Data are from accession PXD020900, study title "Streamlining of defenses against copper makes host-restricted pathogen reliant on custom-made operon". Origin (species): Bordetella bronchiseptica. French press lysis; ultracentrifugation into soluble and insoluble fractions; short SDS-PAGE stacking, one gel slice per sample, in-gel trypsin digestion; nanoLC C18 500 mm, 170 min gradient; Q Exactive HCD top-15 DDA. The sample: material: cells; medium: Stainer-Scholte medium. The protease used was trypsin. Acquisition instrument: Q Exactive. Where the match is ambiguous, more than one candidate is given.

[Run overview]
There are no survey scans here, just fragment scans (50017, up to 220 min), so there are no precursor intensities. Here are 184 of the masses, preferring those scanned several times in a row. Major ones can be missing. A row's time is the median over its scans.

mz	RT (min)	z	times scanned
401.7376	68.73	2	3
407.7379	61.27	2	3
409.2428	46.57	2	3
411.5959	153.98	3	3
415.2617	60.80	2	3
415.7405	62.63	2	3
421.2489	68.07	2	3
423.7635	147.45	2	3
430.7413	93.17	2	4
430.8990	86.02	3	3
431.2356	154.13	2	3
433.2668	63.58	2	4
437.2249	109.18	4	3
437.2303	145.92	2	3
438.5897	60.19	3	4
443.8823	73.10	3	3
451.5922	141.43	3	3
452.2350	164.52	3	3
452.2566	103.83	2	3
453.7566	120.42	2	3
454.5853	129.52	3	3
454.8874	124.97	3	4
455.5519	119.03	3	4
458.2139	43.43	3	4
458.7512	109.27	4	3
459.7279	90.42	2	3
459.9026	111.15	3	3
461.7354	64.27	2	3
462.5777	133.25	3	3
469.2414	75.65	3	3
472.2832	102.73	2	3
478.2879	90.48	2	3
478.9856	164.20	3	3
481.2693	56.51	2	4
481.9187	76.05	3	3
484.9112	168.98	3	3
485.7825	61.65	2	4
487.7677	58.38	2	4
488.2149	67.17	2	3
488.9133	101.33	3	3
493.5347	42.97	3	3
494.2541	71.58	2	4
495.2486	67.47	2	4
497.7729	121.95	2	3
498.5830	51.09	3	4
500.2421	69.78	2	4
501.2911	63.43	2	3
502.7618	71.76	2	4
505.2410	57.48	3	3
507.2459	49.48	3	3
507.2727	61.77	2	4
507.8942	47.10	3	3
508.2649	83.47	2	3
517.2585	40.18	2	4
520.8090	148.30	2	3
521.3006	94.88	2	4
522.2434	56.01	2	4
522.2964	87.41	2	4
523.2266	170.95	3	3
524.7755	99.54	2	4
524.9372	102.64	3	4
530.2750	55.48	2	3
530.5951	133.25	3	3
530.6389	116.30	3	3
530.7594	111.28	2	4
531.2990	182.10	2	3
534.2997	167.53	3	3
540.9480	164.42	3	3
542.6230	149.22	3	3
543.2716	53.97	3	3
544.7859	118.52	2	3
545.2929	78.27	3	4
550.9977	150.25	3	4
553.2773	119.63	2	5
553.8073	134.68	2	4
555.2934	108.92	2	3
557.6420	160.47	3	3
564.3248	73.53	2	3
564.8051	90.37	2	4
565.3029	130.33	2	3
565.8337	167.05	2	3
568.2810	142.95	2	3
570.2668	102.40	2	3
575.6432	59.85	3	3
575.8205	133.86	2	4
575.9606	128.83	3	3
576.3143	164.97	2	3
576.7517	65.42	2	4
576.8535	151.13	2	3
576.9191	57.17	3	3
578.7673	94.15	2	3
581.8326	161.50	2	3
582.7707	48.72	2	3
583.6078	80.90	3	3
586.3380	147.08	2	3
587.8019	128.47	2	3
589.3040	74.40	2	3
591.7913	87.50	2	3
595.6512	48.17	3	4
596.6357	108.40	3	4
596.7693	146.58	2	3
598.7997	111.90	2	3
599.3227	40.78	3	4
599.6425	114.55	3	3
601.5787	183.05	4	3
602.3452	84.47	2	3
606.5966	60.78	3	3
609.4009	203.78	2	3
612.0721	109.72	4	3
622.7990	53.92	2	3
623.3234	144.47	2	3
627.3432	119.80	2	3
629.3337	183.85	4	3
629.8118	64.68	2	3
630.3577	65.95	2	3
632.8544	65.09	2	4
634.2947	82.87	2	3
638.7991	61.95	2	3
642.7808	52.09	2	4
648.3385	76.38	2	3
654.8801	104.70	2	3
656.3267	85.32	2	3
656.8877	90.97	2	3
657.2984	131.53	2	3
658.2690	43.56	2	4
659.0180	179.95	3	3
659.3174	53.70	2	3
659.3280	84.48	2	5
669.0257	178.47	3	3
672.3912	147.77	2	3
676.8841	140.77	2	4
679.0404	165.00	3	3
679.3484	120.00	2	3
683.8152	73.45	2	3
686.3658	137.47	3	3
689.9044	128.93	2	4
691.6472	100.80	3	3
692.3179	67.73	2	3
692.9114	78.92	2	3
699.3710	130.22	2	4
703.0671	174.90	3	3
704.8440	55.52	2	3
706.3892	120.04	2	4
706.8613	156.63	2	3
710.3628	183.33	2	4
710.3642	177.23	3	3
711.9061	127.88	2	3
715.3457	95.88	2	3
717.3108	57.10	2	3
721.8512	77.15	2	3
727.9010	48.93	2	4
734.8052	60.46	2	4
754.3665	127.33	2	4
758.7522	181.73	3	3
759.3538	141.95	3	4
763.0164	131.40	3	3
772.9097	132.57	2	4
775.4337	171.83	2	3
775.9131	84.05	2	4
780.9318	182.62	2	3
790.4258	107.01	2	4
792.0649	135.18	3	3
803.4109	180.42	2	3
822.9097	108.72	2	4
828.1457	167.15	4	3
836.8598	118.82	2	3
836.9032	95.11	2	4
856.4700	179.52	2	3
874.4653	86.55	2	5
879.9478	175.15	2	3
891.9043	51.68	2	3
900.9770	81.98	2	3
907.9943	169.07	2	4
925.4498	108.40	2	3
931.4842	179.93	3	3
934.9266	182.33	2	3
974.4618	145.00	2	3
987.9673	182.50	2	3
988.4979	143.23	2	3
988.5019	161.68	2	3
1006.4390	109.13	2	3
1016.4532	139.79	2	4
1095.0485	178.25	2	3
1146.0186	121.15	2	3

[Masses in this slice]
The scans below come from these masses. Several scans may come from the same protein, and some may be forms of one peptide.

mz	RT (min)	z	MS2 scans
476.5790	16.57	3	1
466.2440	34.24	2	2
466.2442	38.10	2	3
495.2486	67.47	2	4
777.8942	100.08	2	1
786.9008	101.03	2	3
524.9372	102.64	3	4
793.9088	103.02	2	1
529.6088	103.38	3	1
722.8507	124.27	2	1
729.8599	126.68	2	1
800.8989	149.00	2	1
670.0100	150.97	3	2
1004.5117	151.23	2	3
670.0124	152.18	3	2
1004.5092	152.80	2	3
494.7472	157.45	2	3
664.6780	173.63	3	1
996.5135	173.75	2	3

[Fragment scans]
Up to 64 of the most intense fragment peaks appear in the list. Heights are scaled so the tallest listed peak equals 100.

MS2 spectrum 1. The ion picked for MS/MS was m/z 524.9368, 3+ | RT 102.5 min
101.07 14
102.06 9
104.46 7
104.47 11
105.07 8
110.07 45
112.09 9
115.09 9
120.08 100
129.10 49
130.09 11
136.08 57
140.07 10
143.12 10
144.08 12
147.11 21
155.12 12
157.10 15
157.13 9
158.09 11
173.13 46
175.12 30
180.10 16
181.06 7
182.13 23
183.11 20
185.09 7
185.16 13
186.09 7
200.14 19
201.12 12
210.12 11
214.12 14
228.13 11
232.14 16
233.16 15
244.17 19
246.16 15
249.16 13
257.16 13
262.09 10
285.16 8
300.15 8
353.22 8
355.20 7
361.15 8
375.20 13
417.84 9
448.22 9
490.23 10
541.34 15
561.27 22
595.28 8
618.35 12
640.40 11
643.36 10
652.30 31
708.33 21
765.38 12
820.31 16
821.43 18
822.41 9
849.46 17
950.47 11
Annotation: 147.11 y1 | 244.17 y2 | 820.31 y7 | 541.34 b5 | 640.40 b6 | 129.10 y1-H2O | 130.09 y1-NH3 | 355.20 y3-H2O | 353.22 b3-H2O | 102.06 imm E
Likeliest peptide: KLEAVVIDDGC(+57.02)EPK [highly likely, 90%]

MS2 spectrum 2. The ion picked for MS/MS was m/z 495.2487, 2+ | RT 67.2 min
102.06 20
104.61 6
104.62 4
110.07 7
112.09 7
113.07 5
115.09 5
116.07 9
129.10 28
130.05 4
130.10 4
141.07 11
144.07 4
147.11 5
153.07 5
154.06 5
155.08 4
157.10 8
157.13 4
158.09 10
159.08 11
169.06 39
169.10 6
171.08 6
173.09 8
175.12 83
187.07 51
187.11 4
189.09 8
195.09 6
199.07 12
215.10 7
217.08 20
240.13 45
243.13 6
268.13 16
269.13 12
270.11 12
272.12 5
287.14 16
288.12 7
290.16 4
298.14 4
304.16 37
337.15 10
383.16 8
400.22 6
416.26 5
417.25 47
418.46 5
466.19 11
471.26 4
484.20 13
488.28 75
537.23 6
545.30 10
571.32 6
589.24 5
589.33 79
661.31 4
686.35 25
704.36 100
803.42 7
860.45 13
Annotation: 175.12 y1 | 304.16 y2 | 417.25 y3 | 488.28 y4 | 589.33 y5 | 704.36 y6 | 803.42 y7 | 860.45 y8 | 187.07 b2 | 158.09 y1-NH3 | 287.14 y2-NH3 | 400.22 y3-NH3 | 471.26 y4-NH3 | 571.32 y5-H2O | 169.06 b2-H2O | 268.13 b3-H2O | 383.16 b4-H2O | 484.20 b5-H2O | 102.06 a1 | 159.08 a2 | 129.10 internal-GV-CO | 155.08 internal-TA-H2O | 157.10 internal-GV | 173.09 internal-TA | 187.11 internal-VD-CO | 189.09 internal-DT-CO | 199.07 internal-DT-H2O | 215.10 internal-VD | 217.08 internal-DT | 243.13 internal-IE | 270.11 internal-DTA-H2O | 272.12 internal-GVD | 288.12 internal-DTA | 112.09 imm R-NH3
Likeliest peptide: EGVDTAIER [almost certain, 99%]

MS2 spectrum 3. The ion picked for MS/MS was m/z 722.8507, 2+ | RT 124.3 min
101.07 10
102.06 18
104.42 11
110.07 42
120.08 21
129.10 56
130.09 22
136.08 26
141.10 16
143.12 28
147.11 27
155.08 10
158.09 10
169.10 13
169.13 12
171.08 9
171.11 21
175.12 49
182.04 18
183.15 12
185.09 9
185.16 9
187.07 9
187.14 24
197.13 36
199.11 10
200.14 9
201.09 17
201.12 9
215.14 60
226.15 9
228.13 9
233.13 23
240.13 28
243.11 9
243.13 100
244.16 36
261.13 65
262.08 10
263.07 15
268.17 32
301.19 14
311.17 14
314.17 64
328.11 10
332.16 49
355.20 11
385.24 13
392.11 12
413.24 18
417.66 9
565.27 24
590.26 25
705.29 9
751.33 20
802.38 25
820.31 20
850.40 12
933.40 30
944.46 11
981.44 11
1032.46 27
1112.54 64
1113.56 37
Relative to scan 1, the neutral mass is about 128.10 Da lighter. Recurring here: scan 1's y1, y2 and y7. Moved by the same mass: that scan's b5 to 413.24 (b4 here).
Annotation: 147.11 y1 | 244.16 y2 | 590.26 y5 | 705.29 y6 | 820.31 y7 | 933.40 y8 | 1032.46 y9 | 243.13 b2 | 314.17 b3 | 413.24 b4 | 129.10 y1-H2O | 130.09 y1-NH3 | 226.15 y2-H2O | 355.20 y3-H2O | 215.14 a2 | 385.24 a4 | 102.06 imm E
Likeliest peptide: LEAVVIDDGC(+57.02)EPK [almost certain, 99%]

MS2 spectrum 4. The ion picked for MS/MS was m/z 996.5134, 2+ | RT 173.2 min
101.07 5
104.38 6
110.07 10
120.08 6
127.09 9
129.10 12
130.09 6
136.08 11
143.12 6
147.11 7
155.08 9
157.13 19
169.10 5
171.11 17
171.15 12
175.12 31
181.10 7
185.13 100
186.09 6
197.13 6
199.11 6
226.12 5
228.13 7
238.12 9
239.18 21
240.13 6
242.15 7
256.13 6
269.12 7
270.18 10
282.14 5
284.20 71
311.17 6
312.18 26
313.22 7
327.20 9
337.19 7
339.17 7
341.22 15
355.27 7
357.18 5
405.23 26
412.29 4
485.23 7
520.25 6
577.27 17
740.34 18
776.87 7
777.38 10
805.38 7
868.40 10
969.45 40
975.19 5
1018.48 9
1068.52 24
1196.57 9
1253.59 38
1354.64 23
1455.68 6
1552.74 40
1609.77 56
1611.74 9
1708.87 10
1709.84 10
Annotation: 175.12 y1 | 405.23 y3 | 520.25 y4 | 577.27 y5 | 740.34 y6 | 868.40 y7 | 969.45 y8 | 1068.52 y9 | 1196.57 y10 | 1253.59 y11 | 1354.64 y12 | 1455.68 y13 | 1552.74 y14 | 776.87 y14++ | 1609.77 y15 | 805.38 y15++ | 185.13 b2 | 284.20 b3 | 157.13 a2 | 127.09 internal-GP-CO | 143.12 internal-AV-CO | 155.08 internal-GP | 171.11 internal-AV | 181.10 internal-PT-H2O | 186.09 internal-GQ | 199.11 internal-PT | 228.13 internal-QV | 238.12 internal-GPT-H2O | 256.13 internal-GPT | 270.18 internal-AVV | 327.20 internal-AVVG | 357.18 internal-GPTT | 485.23 internal-PTTGQ | 101.07 imm Q | 136.08 imm Y | 777.38 y14++ isotope
Likeliest peptide: IAVVGPTTGQVTQYGDMVR [almost certain, 99%]

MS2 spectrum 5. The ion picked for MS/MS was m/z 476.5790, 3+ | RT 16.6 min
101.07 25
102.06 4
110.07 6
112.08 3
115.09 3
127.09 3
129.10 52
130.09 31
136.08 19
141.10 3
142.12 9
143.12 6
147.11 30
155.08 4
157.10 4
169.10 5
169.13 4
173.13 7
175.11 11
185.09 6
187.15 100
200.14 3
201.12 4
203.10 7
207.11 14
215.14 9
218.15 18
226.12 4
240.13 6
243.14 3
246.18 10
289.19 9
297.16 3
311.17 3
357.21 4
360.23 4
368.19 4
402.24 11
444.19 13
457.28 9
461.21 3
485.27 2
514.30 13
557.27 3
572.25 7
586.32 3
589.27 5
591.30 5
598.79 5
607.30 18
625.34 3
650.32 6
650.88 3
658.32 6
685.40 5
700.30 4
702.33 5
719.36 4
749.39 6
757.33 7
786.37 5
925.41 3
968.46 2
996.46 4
Annotation: 147.11 y1 | 218.15 y2 | 289.19 y3 | 360.23 y4 | 457.28 y5 | 514.30 y6 | 607.30 y12++ | 215.14 b2 | 658.32 b6 | 786.37 b7 | 129.10 y1-H2O | 130.09 y1-NH3 | 200.14 y2-H2O | 201.12 y2-NH3 | 625.34 y7-NH3 | 598.79 y12-NH3++ | 187.15 a2 | 127.09 internal-GP-CO | 141.10 internal-PA-CO | 155.08 internal-GP | 169.10 internal-PA | 226.12 internal-GPA | 240.13 internal-PAA | 297.16 internal-GPAA | 311.17 internal-PAAA | 444.19 internal-GRDD | 101.07 imm Q
Likeliest peptide: TIGRDDQQGPAAAK [almost certain, 99%]

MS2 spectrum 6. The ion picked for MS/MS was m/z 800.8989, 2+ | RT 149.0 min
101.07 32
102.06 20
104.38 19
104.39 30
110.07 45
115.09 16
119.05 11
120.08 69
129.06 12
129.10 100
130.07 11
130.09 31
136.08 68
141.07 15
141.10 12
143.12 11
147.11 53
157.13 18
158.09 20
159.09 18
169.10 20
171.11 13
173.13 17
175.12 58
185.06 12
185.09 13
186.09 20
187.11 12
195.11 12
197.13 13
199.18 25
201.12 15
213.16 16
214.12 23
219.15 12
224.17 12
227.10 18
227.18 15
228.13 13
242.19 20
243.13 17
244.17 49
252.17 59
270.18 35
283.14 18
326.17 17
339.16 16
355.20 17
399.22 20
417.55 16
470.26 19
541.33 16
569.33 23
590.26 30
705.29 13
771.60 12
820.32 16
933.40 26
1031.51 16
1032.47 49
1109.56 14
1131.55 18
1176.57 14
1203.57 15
Against scan 1, the neutral mass is about 27.99 Da heavier. Shared peaks include scan 1's y1, y2 and y7. Moved by the same mass: that scan's b5 to 569.33.
Annotation: 147.11 y1 | 244.17 y2 | 590.26 y5 | 705.29 y6 | 820.32 y7 | 933.40 y8 | 1032.47 y9 | 1131.55 y10 | 270.18 b2 | 399.22 b3 | 470.26 b4 | 569.33 b5 | 130.09 y1-NH3 | 355.20 y3-H2O | 252.17 b2-H2O | 129.10 a1 | 242.19 a2 | 541.33 a5 | 102.06 imm E
Likeliest peptide: (+27.99)-KLEAVVIDDGC(+57.02)EPK [more likely than not, 65%]; or K(+27.99)LEAVVIDDGC(+57.02)EPK [less likely, 5%]; or none of these [less likely, 30%]

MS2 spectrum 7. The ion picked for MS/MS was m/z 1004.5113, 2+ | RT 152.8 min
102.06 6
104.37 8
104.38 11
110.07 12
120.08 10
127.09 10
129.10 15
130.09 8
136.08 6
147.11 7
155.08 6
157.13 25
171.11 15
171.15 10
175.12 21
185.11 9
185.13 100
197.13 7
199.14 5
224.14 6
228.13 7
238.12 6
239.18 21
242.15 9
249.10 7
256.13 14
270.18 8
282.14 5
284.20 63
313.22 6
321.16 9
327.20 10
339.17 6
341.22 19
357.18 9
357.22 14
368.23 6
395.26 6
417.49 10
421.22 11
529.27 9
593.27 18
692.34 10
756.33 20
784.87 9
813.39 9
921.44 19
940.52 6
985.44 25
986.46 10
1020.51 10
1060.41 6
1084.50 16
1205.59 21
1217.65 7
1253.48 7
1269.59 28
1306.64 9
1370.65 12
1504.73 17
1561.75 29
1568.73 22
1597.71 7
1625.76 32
Compared with scan 4, the neutral mass is about 16.00 Da heavier. Shared peaks include scan 4's b2, b3 and y1. Moved by the same mass: that scan's y3 to 421.22, y5 to 593.27, y6 to 756.33, y8 to 985.44, y9 to 1084.50.
Annotation: 175.12 y1 | 421.22 y3 | 593.27 y5 | 756.33 y6 | 985.44 y8 | 1084.50 y9 | 1269.59 y11 | 1370.65 y12 | 1568.73 y14 | 784.87 y14++ | 1625.76 y15 | 813.39 y15++ | 185.13 b2 | 284.20 b3 | 357.22 y3-CH4SO | 529.27 y5-CH4SO | 692.34 y6-CH4SO | 921.44 y8-CH4SO | 1020.51 y9-CH4SO | 1205.59 y11-CH4SO | 1306.64 y12-CH4SO | 1561.75 y15-CH4SO | 157.13 a2 | 127.09 internal-GP-CO | 155.08 internal-GP | 171.11 internal-AV | 171.15 internal-VV-CO | 199.14 internal-VV | 228.13 internal-QV | 238.12 internal-GPT-H2O | 256.13 internal-GPT | 270.18 internal-AVV | 327.20 internal-AVVG | 357.18 internal-GPTT | 136.08 imm Y
Likeliest peptide: IAVVGPTTGQVTQYGDM(+15.99)VR [almost certain, 99%]

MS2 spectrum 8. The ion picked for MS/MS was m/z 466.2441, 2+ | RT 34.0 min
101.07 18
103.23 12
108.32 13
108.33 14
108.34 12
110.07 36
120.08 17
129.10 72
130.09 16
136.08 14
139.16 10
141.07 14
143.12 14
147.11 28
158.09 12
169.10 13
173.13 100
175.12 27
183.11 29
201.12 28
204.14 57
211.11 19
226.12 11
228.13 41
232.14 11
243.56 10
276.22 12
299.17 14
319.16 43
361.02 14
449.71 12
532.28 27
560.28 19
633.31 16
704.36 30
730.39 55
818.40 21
Annotation: 147.11 y1 | 204.14 y2 | 319.16 y3 | 532.28 y6 | 633.31 y7 | 704.36 y8 | 818.40 y9 | 228.13 b2 | 299.17 b3 | 129.10 y1-H2O | 130.09 y1-NH3 | 211.11 b2-NH3
Likeliest peptide: INATGGVN(+0.98)GK [almost certain, 99%]

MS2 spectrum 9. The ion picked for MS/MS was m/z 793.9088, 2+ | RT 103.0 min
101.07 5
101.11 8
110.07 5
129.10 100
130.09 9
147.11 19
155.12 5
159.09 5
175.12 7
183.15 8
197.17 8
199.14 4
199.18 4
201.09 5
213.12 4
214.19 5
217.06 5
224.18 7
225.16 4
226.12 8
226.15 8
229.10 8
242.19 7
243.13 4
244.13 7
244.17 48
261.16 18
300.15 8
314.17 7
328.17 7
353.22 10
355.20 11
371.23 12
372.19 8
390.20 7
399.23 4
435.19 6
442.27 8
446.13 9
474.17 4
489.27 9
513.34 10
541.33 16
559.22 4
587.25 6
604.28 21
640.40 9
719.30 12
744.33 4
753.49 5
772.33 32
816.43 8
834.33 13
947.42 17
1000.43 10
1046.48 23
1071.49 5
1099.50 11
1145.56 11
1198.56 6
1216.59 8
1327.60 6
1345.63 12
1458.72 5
Against scan 1, this peptide measures about 14.01 Da heavier. Recurring here: scan 1's b5, b6, y1 and y2. Shifted by that mass: that scan's y7 to 834.33.
Annotation: 147.11 y1 | 244.17 y2 | 604.28 y5 | 719.30 y6 | 834.33 y7 | 947.42 y8 | 1046.48 y9 | 1145.56 y10 | 1216.59 y11 | 1345.63 y12 | 1458.72 y13 | 242.19 b2 | 371.23 b3 | 442.27 b4 | 541.33 b5 | 640.40 b6 | 753.49 b7 | 129.10 y1-H2O | 130.09 y1-NH3 | 226.15 y2-H2O | 587.25 y5-NH3 | 224.18 b2-H2O | 225.16 b2-NH3 | 353.22 b3-H2O | 101.11 a1 | 214.19 a2 | 513.34 a5 | 199.14 internal-VV | 201.09 internal-EA | 243.13 internal-LE | 300.15 internal-EAV | 314.17 internal-LEA | 399.23 internal-EAVV
Likeliest peptide: KLEAVVIDDGC(+57.02)E(+14.02)PK [more likely than not, 80%]; or none of these [less likely, 20%]

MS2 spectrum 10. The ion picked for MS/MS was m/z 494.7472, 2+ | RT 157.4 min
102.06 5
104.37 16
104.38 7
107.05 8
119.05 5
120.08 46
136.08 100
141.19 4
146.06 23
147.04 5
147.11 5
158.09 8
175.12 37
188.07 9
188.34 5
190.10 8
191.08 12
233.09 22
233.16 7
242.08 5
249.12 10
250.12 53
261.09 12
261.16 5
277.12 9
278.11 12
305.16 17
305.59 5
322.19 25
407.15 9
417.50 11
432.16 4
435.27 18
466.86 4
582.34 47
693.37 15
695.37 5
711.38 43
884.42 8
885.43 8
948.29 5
Annotation: 175.12 y1 | 322.19 y2 | 435.27 y3 | 582.34 y4 | 711.38 y5 | 278.11 b2 | 407.15 b3 | 158.09 y1-NH3 | 305.16 y2-NH3 | 693.37 y5-H2O | 261.09 b2-NH3 | 250.12 a2 | 233.16 internal-FI-CO | 249.12 internal-EF-CO | 261.16 internal-FI | 277.12 internal-EF | 102.06 imm E | 120.08 imm F | 136.08 imm Y
Likeliest peptide: NYEFIFR [almost certain, 99%]

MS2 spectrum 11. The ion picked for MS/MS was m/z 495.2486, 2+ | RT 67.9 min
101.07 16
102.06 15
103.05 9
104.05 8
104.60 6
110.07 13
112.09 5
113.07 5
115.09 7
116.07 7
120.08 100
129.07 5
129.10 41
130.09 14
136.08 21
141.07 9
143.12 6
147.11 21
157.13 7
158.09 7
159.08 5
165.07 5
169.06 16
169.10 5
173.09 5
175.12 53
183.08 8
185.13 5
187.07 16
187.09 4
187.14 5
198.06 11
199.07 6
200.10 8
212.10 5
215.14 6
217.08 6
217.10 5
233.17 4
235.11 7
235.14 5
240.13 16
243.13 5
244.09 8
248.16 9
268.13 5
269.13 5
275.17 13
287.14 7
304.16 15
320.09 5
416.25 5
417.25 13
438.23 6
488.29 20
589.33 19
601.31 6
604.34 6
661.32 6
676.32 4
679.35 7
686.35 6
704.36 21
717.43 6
The same precursor as scan 2. Shared peaks include scan 2's b2, y1, y2, y3, y4, y5 and y6.
Annotation: 175.12 y1 | 304.16 y2 | 417.25 y3 | 488.29 y4 | 589.33 y5 | 704.36 y6 | 187.07 b2 | 158.09 y1-NH3 | 287.14 y2-NH3 | 169.06 b2-H2O | 268.13 b3-H2O | 102.06 a1 | 159.08 a2 | 112.09 imm R-NH3
Likeliest peptide: EGVDTAIER [almost certain, 99%]

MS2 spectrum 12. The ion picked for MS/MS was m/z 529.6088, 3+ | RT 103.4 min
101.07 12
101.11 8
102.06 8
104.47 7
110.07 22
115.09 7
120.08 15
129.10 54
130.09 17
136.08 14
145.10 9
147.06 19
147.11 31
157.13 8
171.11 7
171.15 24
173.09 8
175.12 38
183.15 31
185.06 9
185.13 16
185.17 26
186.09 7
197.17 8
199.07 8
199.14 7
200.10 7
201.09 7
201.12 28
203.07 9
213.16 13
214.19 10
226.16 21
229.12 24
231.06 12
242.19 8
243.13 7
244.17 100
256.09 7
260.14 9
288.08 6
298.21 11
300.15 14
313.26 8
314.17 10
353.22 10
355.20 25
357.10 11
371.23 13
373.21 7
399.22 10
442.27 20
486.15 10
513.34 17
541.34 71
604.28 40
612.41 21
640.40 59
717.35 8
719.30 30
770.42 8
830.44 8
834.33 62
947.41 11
Against scan 1, this peptide measures about 14.02 Da heavier. The peaks in common include scan 1's b5, b6, y1 and y2. Shifted by that mass: scan 1's y7 to 834.33.
Annotation: 147.11 y1 | 244.17 y2 | 373.21 y3 | 604.28 y5 | 719.30 y6 | 834.33 y7 | 947.41 y8 | 242.19 b2 | 371.23 b3 | 442.27 b4 | 541.34 b5 | 640.40 b6 | 129.10 y1-H2O | 130.09 y1-NH3 | 226.16 y2-H2O | 355.20 y3-H2O | 353.22 b3-H2O | 101.11 a1 | 214.19 a2 | 513.34 a5 | 612.41 a6 | 171.11 internal-AV | 171.15 internal-VV-CO | 173.09 internal-EA-CO | 185.17 internal-VI-CO | 199.14 internal-VV | 201.09 internal-EA | 201.12 internal-ID-CO | 203.07 internal-DD-CO | 213.16 internal-VI | 229.12 internal-ID | 231.06 internal-DD | 243.13 internal-LE | 288.08 internal-DDG | 300.15 internal-EAV | 314.17 internal-LEA | 399.22 internal-EAVV | 102.06 imm E
Likeliest peptide: KLEAVVIDDGC(+71.04)EPK [more likely than not, 75%]; or none of these [less likely, 25%]

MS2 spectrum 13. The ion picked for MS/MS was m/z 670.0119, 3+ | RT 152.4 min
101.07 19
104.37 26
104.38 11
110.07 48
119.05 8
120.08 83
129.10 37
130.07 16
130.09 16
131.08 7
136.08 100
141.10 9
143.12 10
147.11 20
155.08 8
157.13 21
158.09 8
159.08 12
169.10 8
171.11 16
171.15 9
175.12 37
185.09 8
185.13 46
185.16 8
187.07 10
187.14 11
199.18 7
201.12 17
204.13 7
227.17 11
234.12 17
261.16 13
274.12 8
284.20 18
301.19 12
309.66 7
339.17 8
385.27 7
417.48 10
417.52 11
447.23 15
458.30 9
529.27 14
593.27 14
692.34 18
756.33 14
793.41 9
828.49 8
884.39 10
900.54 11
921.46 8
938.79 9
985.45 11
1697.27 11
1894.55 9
The same neutral mass as scan 7, at another charge and at about the same time. Shared peaks include scan 7's b2, b3, y1, y5, y6 and y8.
Annotation: 175.12 y1 | 593.27 y5 | 756.33 y6 | 884.39 y7 | 985.45 y8 | 185.13 b2 | 284.20 b3 | 158.09 y1-NH3 | 529.27 y5-CH4SO | 692.34 y6-CH4SO | 157.13 a2 | 101.07 imm Q | 136.08 imm Y
Likeliest peptide: IAVVGPTTGQVTQYGDM(+15.99)VR [highly likely, 90%]

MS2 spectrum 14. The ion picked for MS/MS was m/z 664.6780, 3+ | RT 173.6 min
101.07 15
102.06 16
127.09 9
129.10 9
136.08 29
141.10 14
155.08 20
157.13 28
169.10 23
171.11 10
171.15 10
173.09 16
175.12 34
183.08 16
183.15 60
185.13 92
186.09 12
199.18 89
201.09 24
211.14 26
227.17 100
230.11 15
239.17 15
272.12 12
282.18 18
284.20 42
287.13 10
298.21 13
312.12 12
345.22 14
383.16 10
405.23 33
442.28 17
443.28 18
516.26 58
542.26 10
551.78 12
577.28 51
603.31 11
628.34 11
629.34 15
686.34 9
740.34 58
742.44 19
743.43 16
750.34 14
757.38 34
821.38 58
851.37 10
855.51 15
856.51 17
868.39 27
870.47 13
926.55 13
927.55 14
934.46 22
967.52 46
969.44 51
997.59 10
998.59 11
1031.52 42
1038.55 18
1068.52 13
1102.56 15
Same neutral mass as scan 4, in a different charge state and at about the same time. Shared peaks include that scan's b3, y1, y3, y5, y6, y7, y8 and y9.
Annotation: 175.12 y1 | 405.23 y3 | 577.28 y5 | 740.34 y6 | 868.39 y7 | 969.44 y8 | 1068.52 y9 | 185.13 b2 | 284.20 b3 | 851.37 y7-NH3 | 157.13 a2 | 287.13 internal-TGQ | 101.07 imm Q | 136.08 imm Y
Likeliest peptide: IAVVGPTTGQVTQYGDMVR [almost certain, 99%]
Likely co-fragmented peptide: LLAPIAM(+15.99)EEGLR/2 at m/z 664.86, with 227.17 b2 | 298.21 b3 | 345.22 y3 | 603.31 y5 | 750.34 y6 | 821.38 y7 | 934.46 y8 | 1031.52 y9 | 1102.56 y10

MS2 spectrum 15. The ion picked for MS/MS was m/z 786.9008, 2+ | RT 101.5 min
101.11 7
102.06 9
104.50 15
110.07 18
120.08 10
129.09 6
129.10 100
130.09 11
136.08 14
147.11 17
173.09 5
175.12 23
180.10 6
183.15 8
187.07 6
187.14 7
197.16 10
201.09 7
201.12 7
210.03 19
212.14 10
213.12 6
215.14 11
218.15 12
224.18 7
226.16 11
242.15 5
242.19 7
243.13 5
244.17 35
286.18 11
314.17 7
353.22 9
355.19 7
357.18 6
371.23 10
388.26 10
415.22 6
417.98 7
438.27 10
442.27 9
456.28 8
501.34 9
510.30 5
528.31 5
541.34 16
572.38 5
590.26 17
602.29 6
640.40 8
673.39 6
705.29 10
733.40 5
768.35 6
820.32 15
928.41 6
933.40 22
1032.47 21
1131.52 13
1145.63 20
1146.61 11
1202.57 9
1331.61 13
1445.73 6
Same neutral mass as scan 1, in a different charge state. The peaks in common include scan 1's b5, b6, y1, y2 and y7.
Annotation: 147.11 y1 | 244.17 y2 | 590.26 y5 | 705.29 y6 | 820.32 y7 | 933.40 y8 | 1032.47 y9 | 1131.52 y10 | 1202.57 y11 | 1331.61 y12 | 242.19 b2 | 371.23 b3 | 442.27 b4 | 541.34 b5 | 640.40 b6 | 129.10 y1-H2O | 130.09 y1-NH3 | 226.16 y2-H2O | 355.19 y3-H2O | 224.18 b2-H2O | 353.22 b3-H2O | 101.11 a1 | 314.17 internal-LEA | 102.06 imm E
Likeliest peptide: KLEAVVIDDGC(+57.02)EPK [almost certain, 99%]

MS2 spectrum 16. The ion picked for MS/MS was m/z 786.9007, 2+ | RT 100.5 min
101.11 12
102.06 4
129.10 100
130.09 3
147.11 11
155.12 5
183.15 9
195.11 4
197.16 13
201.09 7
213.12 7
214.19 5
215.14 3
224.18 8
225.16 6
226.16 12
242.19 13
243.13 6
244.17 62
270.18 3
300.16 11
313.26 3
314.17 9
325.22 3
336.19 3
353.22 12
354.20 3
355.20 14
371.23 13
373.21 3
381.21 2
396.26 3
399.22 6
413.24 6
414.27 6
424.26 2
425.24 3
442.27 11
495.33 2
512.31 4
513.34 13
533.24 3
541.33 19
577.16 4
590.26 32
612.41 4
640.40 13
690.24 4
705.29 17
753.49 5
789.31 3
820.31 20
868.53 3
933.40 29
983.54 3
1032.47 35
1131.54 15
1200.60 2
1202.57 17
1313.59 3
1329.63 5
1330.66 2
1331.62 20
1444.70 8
Same precursor as scan 15. Recurring here: scan 15's y5, y6, y7, y8, y9, y10, y11 and y12.
Annotation: 147.11 y1 | 244.17 y2 | 373.21 y3 | 533.24 y4 | 590.26 y5 | 705.29 y6 | 820.31 y7 | 933.40 y8 | 1032.47 y9 | 1131.54 y10 | 1202.57 y11 | 1331.62 y12 | 1444.70 y13 | 242.19 b2 | 371.23 b3 | 442.27 b4 | 541.33 b5 | 640.40 b6 | 753.49 b7 | 983.54 b9 | 1200.60 b11 | 1329.63 b12 | 129.10 y1-H2O | 130.09 y1-NH3 | 226.16 y2-H2O | 355.20 y3-H2O | 1313.59 y12-H2O | 224.18 b2-H2O | 225.16 b2-NH3 | 353.22 b3-H2O | 354.20 b3-NH3 | 424.26 b4-H2O | 425.24 b4-NH3 | 101.11 a1 | 214.19 a2 | 414.27 a4 | 513.34 a5 | 612.41 a6 | 201.09 internal-EA | 215.14 internal-LE-CO | 243.13 internal-LE | 270.18 internal-AVV | 300.16 internal-EAV | 314.17 internal-LEA | 399.22 internal-EAVV | 413.24 internal-LEAV | 102.06 imm E
Likeliest peptide: KLEAVVIDDGC(+57.02)EPK [almost certain, 99%]

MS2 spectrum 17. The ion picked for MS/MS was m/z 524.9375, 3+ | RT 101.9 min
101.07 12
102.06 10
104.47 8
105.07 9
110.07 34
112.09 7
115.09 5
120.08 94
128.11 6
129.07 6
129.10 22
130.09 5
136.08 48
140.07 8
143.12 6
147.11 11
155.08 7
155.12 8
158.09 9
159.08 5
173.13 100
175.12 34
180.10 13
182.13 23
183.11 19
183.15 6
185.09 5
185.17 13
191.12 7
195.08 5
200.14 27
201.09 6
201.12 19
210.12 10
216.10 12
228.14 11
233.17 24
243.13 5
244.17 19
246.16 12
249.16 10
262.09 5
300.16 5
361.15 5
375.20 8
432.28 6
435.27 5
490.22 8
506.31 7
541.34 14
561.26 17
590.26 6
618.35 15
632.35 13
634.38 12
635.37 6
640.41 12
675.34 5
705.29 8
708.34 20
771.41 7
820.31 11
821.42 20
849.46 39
Same precursor as scan 1. Recurring here: that scan's b5, b6, y1, y2 and y7.
Annotation: 147.11 y1 | 244.17 y2 | 590.26 y5 | 705.29 y6 | 820.31 y7 | 541.34 b5 | 640.41 b6 | 129.10 y1-H2O | 130.09 y1-NH3 | 102.06 imm E
Likeliest peptide: KLEAVVIDDGC(+57.02)EPK [highly likely, 90%]
Likely co-fragmented peptide: QVLFADEAR/2 at m/z 524.77, with 175.12 y1 | 228.14 b2 | 246.16 y2 | 375.20 y3 | 490.22 y4 | 561.26 y5 | 708.34 y6 | 821.42 y7

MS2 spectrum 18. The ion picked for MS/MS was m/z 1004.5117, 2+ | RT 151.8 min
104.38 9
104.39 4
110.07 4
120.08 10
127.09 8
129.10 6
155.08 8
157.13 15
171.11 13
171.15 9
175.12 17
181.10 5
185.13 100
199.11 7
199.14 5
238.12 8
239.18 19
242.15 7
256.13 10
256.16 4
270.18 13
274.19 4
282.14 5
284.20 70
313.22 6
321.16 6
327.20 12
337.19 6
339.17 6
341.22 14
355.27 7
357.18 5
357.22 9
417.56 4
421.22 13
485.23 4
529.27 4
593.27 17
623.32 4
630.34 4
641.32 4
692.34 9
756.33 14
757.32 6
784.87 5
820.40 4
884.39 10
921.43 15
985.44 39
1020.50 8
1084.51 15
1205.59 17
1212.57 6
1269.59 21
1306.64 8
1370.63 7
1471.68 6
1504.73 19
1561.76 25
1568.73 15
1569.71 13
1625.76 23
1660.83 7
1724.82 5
Same precursor as scan 7. The peaks in common include that scan's y6, y8, y9, y11, y12, y14, y14++ and y15.
Annotation: 175.12 y1 | 274.19 y2 | 421.22 y3 | 593.27 y5 | 756.33 y6 | 884.39 y7 | 985.44 y8 | 1084.51 y9 | 1212.57 y10 | 1269.59 y11 | 1370.63 y12 | 1471.68 y13 | 1568.73 y14 | 784.87 y14++ | 1625.76 y15 | 1724.82 y16 | 185.13 b2 | 284.20 b3 | 357.22 y3-CH4SO | 529.27 y5-CH4SO | 692.34 y6-CH4SO | 820.40 y7-CH4SO | 1020.50 y9-CH4SO | 1205.59 y11-CH4SO | 1306.64 y12-CH4SO | 1504.73 y14-CH4SO | 1561.76 y15-CH4SO | 1660.83 y16-CH4SO | 157.13 a2 | 127.09 internal-GP-CO | 155.08 internal-GP | 171.11 internal-AV | 171.15 internal-VV-CO | 181.10 internal-PT-H2O | 199.11 internal-PT | 199.14 internal-VV | 238.12 internal-GPT-H2O | 256.13 internal-GPT | 256.16 internal-VVG | 270.18 internal-AVV | 327.20 internal-AVVG | 357.18 internal-GPTT | 485.23 internal-PTTGQ
Likeliest peptide: IAVVGPTTGQVTQYGDM(+15.99)VR [almost certain, 99%]

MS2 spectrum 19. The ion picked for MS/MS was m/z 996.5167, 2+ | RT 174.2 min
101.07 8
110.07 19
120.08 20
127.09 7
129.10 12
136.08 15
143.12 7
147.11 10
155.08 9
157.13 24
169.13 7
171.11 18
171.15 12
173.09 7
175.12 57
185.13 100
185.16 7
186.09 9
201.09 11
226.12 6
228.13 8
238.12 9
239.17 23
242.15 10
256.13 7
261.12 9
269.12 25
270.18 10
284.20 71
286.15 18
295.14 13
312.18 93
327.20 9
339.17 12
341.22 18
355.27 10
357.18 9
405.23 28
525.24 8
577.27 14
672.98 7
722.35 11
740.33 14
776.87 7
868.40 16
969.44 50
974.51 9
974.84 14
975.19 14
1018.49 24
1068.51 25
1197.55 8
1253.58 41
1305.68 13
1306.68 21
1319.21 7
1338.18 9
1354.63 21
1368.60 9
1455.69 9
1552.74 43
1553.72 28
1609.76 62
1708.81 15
Same precursor as scan 4. Shared peaks include that scan's y8, y9, y11, y12, y13, y14, y14++ and y15.
Annotation: 175.12 y1 | 405.23 y3 | 577.27 y5 | 740.33 y6 | 868.40 y7 | 969.44 y8 | 1068.51 y9 | 1253.58 y11 | 1354.63 y12 | 1455.69 y13 | 1552.74 y14 | 776.87 y14++ | 1609.76 y15 | 1708.81 y16 | 185.13 b2 | 284.20 b3 | 157.13 a2 | 127.09 internal-GP-CO | 143.12 internal-AV-CO | 155.08 internal-GP | 171.11 internal-AV | 186.09 internal-GQ | 228.13 internal-QV | 238.12 internal-GPT-H2O | 256.13 internal-GPT | 270.18 internal-AVV | 327.20 internal-AVVG | 357.18 internal-GPTT | 101.07 imm Q | 136.08 imm Y
Likeliest peptide: IAVVGPTTGQVTQYGDMVR [almost certain, 99%]

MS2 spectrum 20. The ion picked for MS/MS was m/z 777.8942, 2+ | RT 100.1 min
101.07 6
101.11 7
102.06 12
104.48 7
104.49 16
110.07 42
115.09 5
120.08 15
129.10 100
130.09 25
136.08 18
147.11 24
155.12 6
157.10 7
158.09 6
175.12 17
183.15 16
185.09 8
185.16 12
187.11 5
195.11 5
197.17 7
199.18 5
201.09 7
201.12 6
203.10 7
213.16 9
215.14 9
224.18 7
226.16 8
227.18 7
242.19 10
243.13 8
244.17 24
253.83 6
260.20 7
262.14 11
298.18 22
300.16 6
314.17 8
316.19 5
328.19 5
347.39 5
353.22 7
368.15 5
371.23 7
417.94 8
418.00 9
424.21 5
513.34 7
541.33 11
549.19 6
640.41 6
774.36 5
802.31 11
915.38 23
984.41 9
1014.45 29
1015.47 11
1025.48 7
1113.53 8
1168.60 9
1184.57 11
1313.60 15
Annotation: 147.11 y1 | 244.17 y2 | 802.31 y7 | 915.38 y8 | 1014.45 y9 | 1113.53 y10 | 1184.57 y11 | 1313.60 y12 | 242.19 b2 | 371.23 b3 | 541.33 b5 | 640.41 b6 | 129.10 y1-H2O | 130.09 y1-NH3 | 226.16 y2-H2O | 224.18 b2-H2O | 353.22 b3-H2O | 101.11 a1 | 513.34 a5 | 300.16 internal-EAV | 314.17 internal-LEA | 102.06 imm E
Likeliest peptide: KLEAVVID(-18.01)DGC(+57.02)EPK [about even, 40%]; or KLEAVVIDD(-18.01)GC(+57.02)EPK [about even, 40%]; or KLEAVVIDDGC(+57.02)E(-18.01)PK [less likely, 10%]

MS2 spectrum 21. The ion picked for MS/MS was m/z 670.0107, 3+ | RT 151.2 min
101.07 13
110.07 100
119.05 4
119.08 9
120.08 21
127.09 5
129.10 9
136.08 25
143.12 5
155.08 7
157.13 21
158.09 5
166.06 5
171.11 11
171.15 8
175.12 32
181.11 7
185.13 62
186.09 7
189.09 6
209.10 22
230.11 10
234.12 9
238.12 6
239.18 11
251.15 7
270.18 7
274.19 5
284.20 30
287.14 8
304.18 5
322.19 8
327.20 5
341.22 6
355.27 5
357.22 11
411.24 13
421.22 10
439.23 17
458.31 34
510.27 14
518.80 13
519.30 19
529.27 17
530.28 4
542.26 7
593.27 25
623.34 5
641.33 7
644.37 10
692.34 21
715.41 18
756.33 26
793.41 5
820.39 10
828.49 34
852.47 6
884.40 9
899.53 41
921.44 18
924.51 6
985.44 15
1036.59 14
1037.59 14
The same neutral mass as scan 18, in a different charge state. The peaks in common include scan 18's b3, y1, y2, y3, y5, y6, y7 and y8.
Annotation: 175.12 y1 | 274.19 y2 | 421.22 y3 | 593.27 y5 | 756.33 y6 | 884.40 y7 | 985.44 y8 | 185.13 b2 | 284.20 b3 | 924.51 b10 | 158.09 y1-NH3 | 357.22 y3-CH4SO | 529.27 y5-CH4SO | 692.34 y6-CH4SO | 820.39 y7-CH4SO | 921.44 y8-CH4SO | 157.13 a2 | 270.18 internal-AVV | 287.14 internal-TGQ | 327.20 internal-AVVG | 101.07 imm Q | 136.08 imm Y
Likeliest peptide: IAVVGPTTGQVTQYGDM(+15.99)VR [almost certain, 99%]
Likely co-fragmented peptide: STIHALAADLGLR/2 at m/z 669.38, with 189.09 b2 | 439.23 b4 | 458.31 y4 | 510.27 b5 | 644.37 y6 | 715.41 y7 | 828.49 y8 | 899.53 y9 | 1036.59 y10

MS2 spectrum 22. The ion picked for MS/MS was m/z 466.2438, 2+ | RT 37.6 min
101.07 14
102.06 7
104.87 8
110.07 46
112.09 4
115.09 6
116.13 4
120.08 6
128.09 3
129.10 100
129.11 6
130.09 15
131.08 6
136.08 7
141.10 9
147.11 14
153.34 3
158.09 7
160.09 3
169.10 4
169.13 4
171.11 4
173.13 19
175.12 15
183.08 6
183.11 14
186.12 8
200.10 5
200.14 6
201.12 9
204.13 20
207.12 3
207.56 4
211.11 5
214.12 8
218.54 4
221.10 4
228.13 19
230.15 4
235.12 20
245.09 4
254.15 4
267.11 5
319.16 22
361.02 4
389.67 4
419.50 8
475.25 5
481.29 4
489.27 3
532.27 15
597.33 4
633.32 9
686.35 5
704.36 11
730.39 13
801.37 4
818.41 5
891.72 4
Same precursor as scan 8, but 4 min later. Shared peaks include scan 8's b2, y1, y2, y3, y6, y7 and y8.
Annotation: 147.11 y1 | 204.13 y2 | 319.16 y3 | 475.25 y5 | 532.27 y6 | 633.32 y7 | 704.36 y8 | 228.13 b2 | 129.10 y1-H2O | 130.09 y1-NH3 | 186.12 y2-H2O | 686.35 y8-H2O | 801.37 y9-NH3 | 211.11 b2-NH3 | 200.14 a2 | 214.12 internal-GGV
Likeliest peptide: INATGGVN(+0.98)GK [almost certain, 99%]

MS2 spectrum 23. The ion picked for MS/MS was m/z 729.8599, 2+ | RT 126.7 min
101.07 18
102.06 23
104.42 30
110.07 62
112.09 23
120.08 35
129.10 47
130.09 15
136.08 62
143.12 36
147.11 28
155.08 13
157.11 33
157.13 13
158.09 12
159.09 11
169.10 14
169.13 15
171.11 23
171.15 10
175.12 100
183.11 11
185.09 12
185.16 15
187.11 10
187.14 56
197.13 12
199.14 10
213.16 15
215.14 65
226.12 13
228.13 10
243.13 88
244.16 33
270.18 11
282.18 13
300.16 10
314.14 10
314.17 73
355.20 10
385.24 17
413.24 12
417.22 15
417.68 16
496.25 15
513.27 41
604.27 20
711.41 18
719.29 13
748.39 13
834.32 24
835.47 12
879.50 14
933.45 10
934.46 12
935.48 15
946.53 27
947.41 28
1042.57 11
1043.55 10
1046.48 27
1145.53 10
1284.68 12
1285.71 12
Against scan 3, this peptide measures about 14.02 Da heavier. The peaks in common include scan 3's b2, b3, b4, y1 and y2. Moved by the same mass: scan 3's y5 to 604.27, y6 to 719.29, y7 to 834.32, y8 to 947.41, y9 to 1046.48.
Annotation: 147.11 y1 | 244.16 y2 | 604.27 y5 | 719.29 y6 | 834.32 y7 | 947.41 y8 | 1046.48 y9 | 243.13 b2 | 314.17 b3 | 413.24 b4 | 129.10 y1-H2O | 130.09 y1-NH3 | 215.14 a2 | 385.24 a4 | 270.18 internal-AVV | 300.16 internal-EAV | 102.06 imm E
Likeliest peptide: LEAVVIDDGC(+57.02)E(+14.02)PK [about even, 55%]; or LEAVVIDD(+14.02)GC(+57.02)EPK [less likely, 15%]; or none of these [less likely, 30%]

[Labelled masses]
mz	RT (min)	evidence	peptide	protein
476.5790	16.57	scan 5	TIGRDDQQGPAAAK	braC
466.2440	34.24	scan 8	INATGGVN(+0.98)GK	braC
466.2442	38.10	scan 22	INATGGVN(+0.98)GK	braC
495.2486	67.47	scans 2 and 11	EGVDTAIER	braC
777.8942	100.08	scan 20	KLEAVVID(-18.01)DGC(+57.02)EPK (site uncertain)	braC
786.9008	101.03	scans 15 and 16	KLEAVVIDDGC(+57.02)EPK	braC
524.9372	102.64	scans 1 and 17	KLEAVVIDDGC(+57.02)EPK	braC
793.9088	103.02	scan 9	KLEAVVIDDGC(+57.02)E(+14.02)PK (uncertain)	braC, if the peptide is right
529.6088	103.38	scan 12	KLEAVVIDDGC(+71.04)EPK (uncertain)	braC, if the peptide is right
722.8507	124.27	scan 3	LEAVVIDDGC(+57.02)EPK	braC
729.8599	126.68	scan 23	LEAVVIDDGC(+57.02)E(+14.02)PK (uncertain)	braC, if the peptide is right
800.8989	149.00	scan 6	(+27.99)-KLEAVVIDDGC(+57.02)EPK (uncertain)	braC, if the peptide is right
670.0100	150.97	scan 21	IAVVGPTTGQVTQYGDM(+15.99)VR	braC
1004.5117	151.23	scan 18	IAVVGPTTGQVTQYGDM(+15.99)VR	braC
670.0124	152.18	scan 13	IAVVGPTTGQVTQYGDM(+15.99)VR	braC
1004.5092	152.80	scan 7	IAVVGPTTGQVTQYGDM(+15.99)VR	braC
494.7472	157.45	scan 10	NYEFIFR	braC
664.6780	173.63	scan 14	IAVVGPTTGQVTQYGDMVR	braC
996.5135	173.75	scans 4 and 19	IAVVGPTTGQVTQYGDMVR	braC

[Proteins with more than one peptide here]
- Scans 1, 2, 3, 4, 5, 7, 8, 10, 11, 13, 14, 15, 16, 17, 18, 19, 20, 21 and 22: 7 peptides of Leucine-, isoleucine-, valine-, threonine-, and alanine-binding protein (braC, A0ABR4RJI8). These scans cover residues 33-84 and 139-159 of its 375 residues. Scans 6, 9, 12 and 23 may belong here too.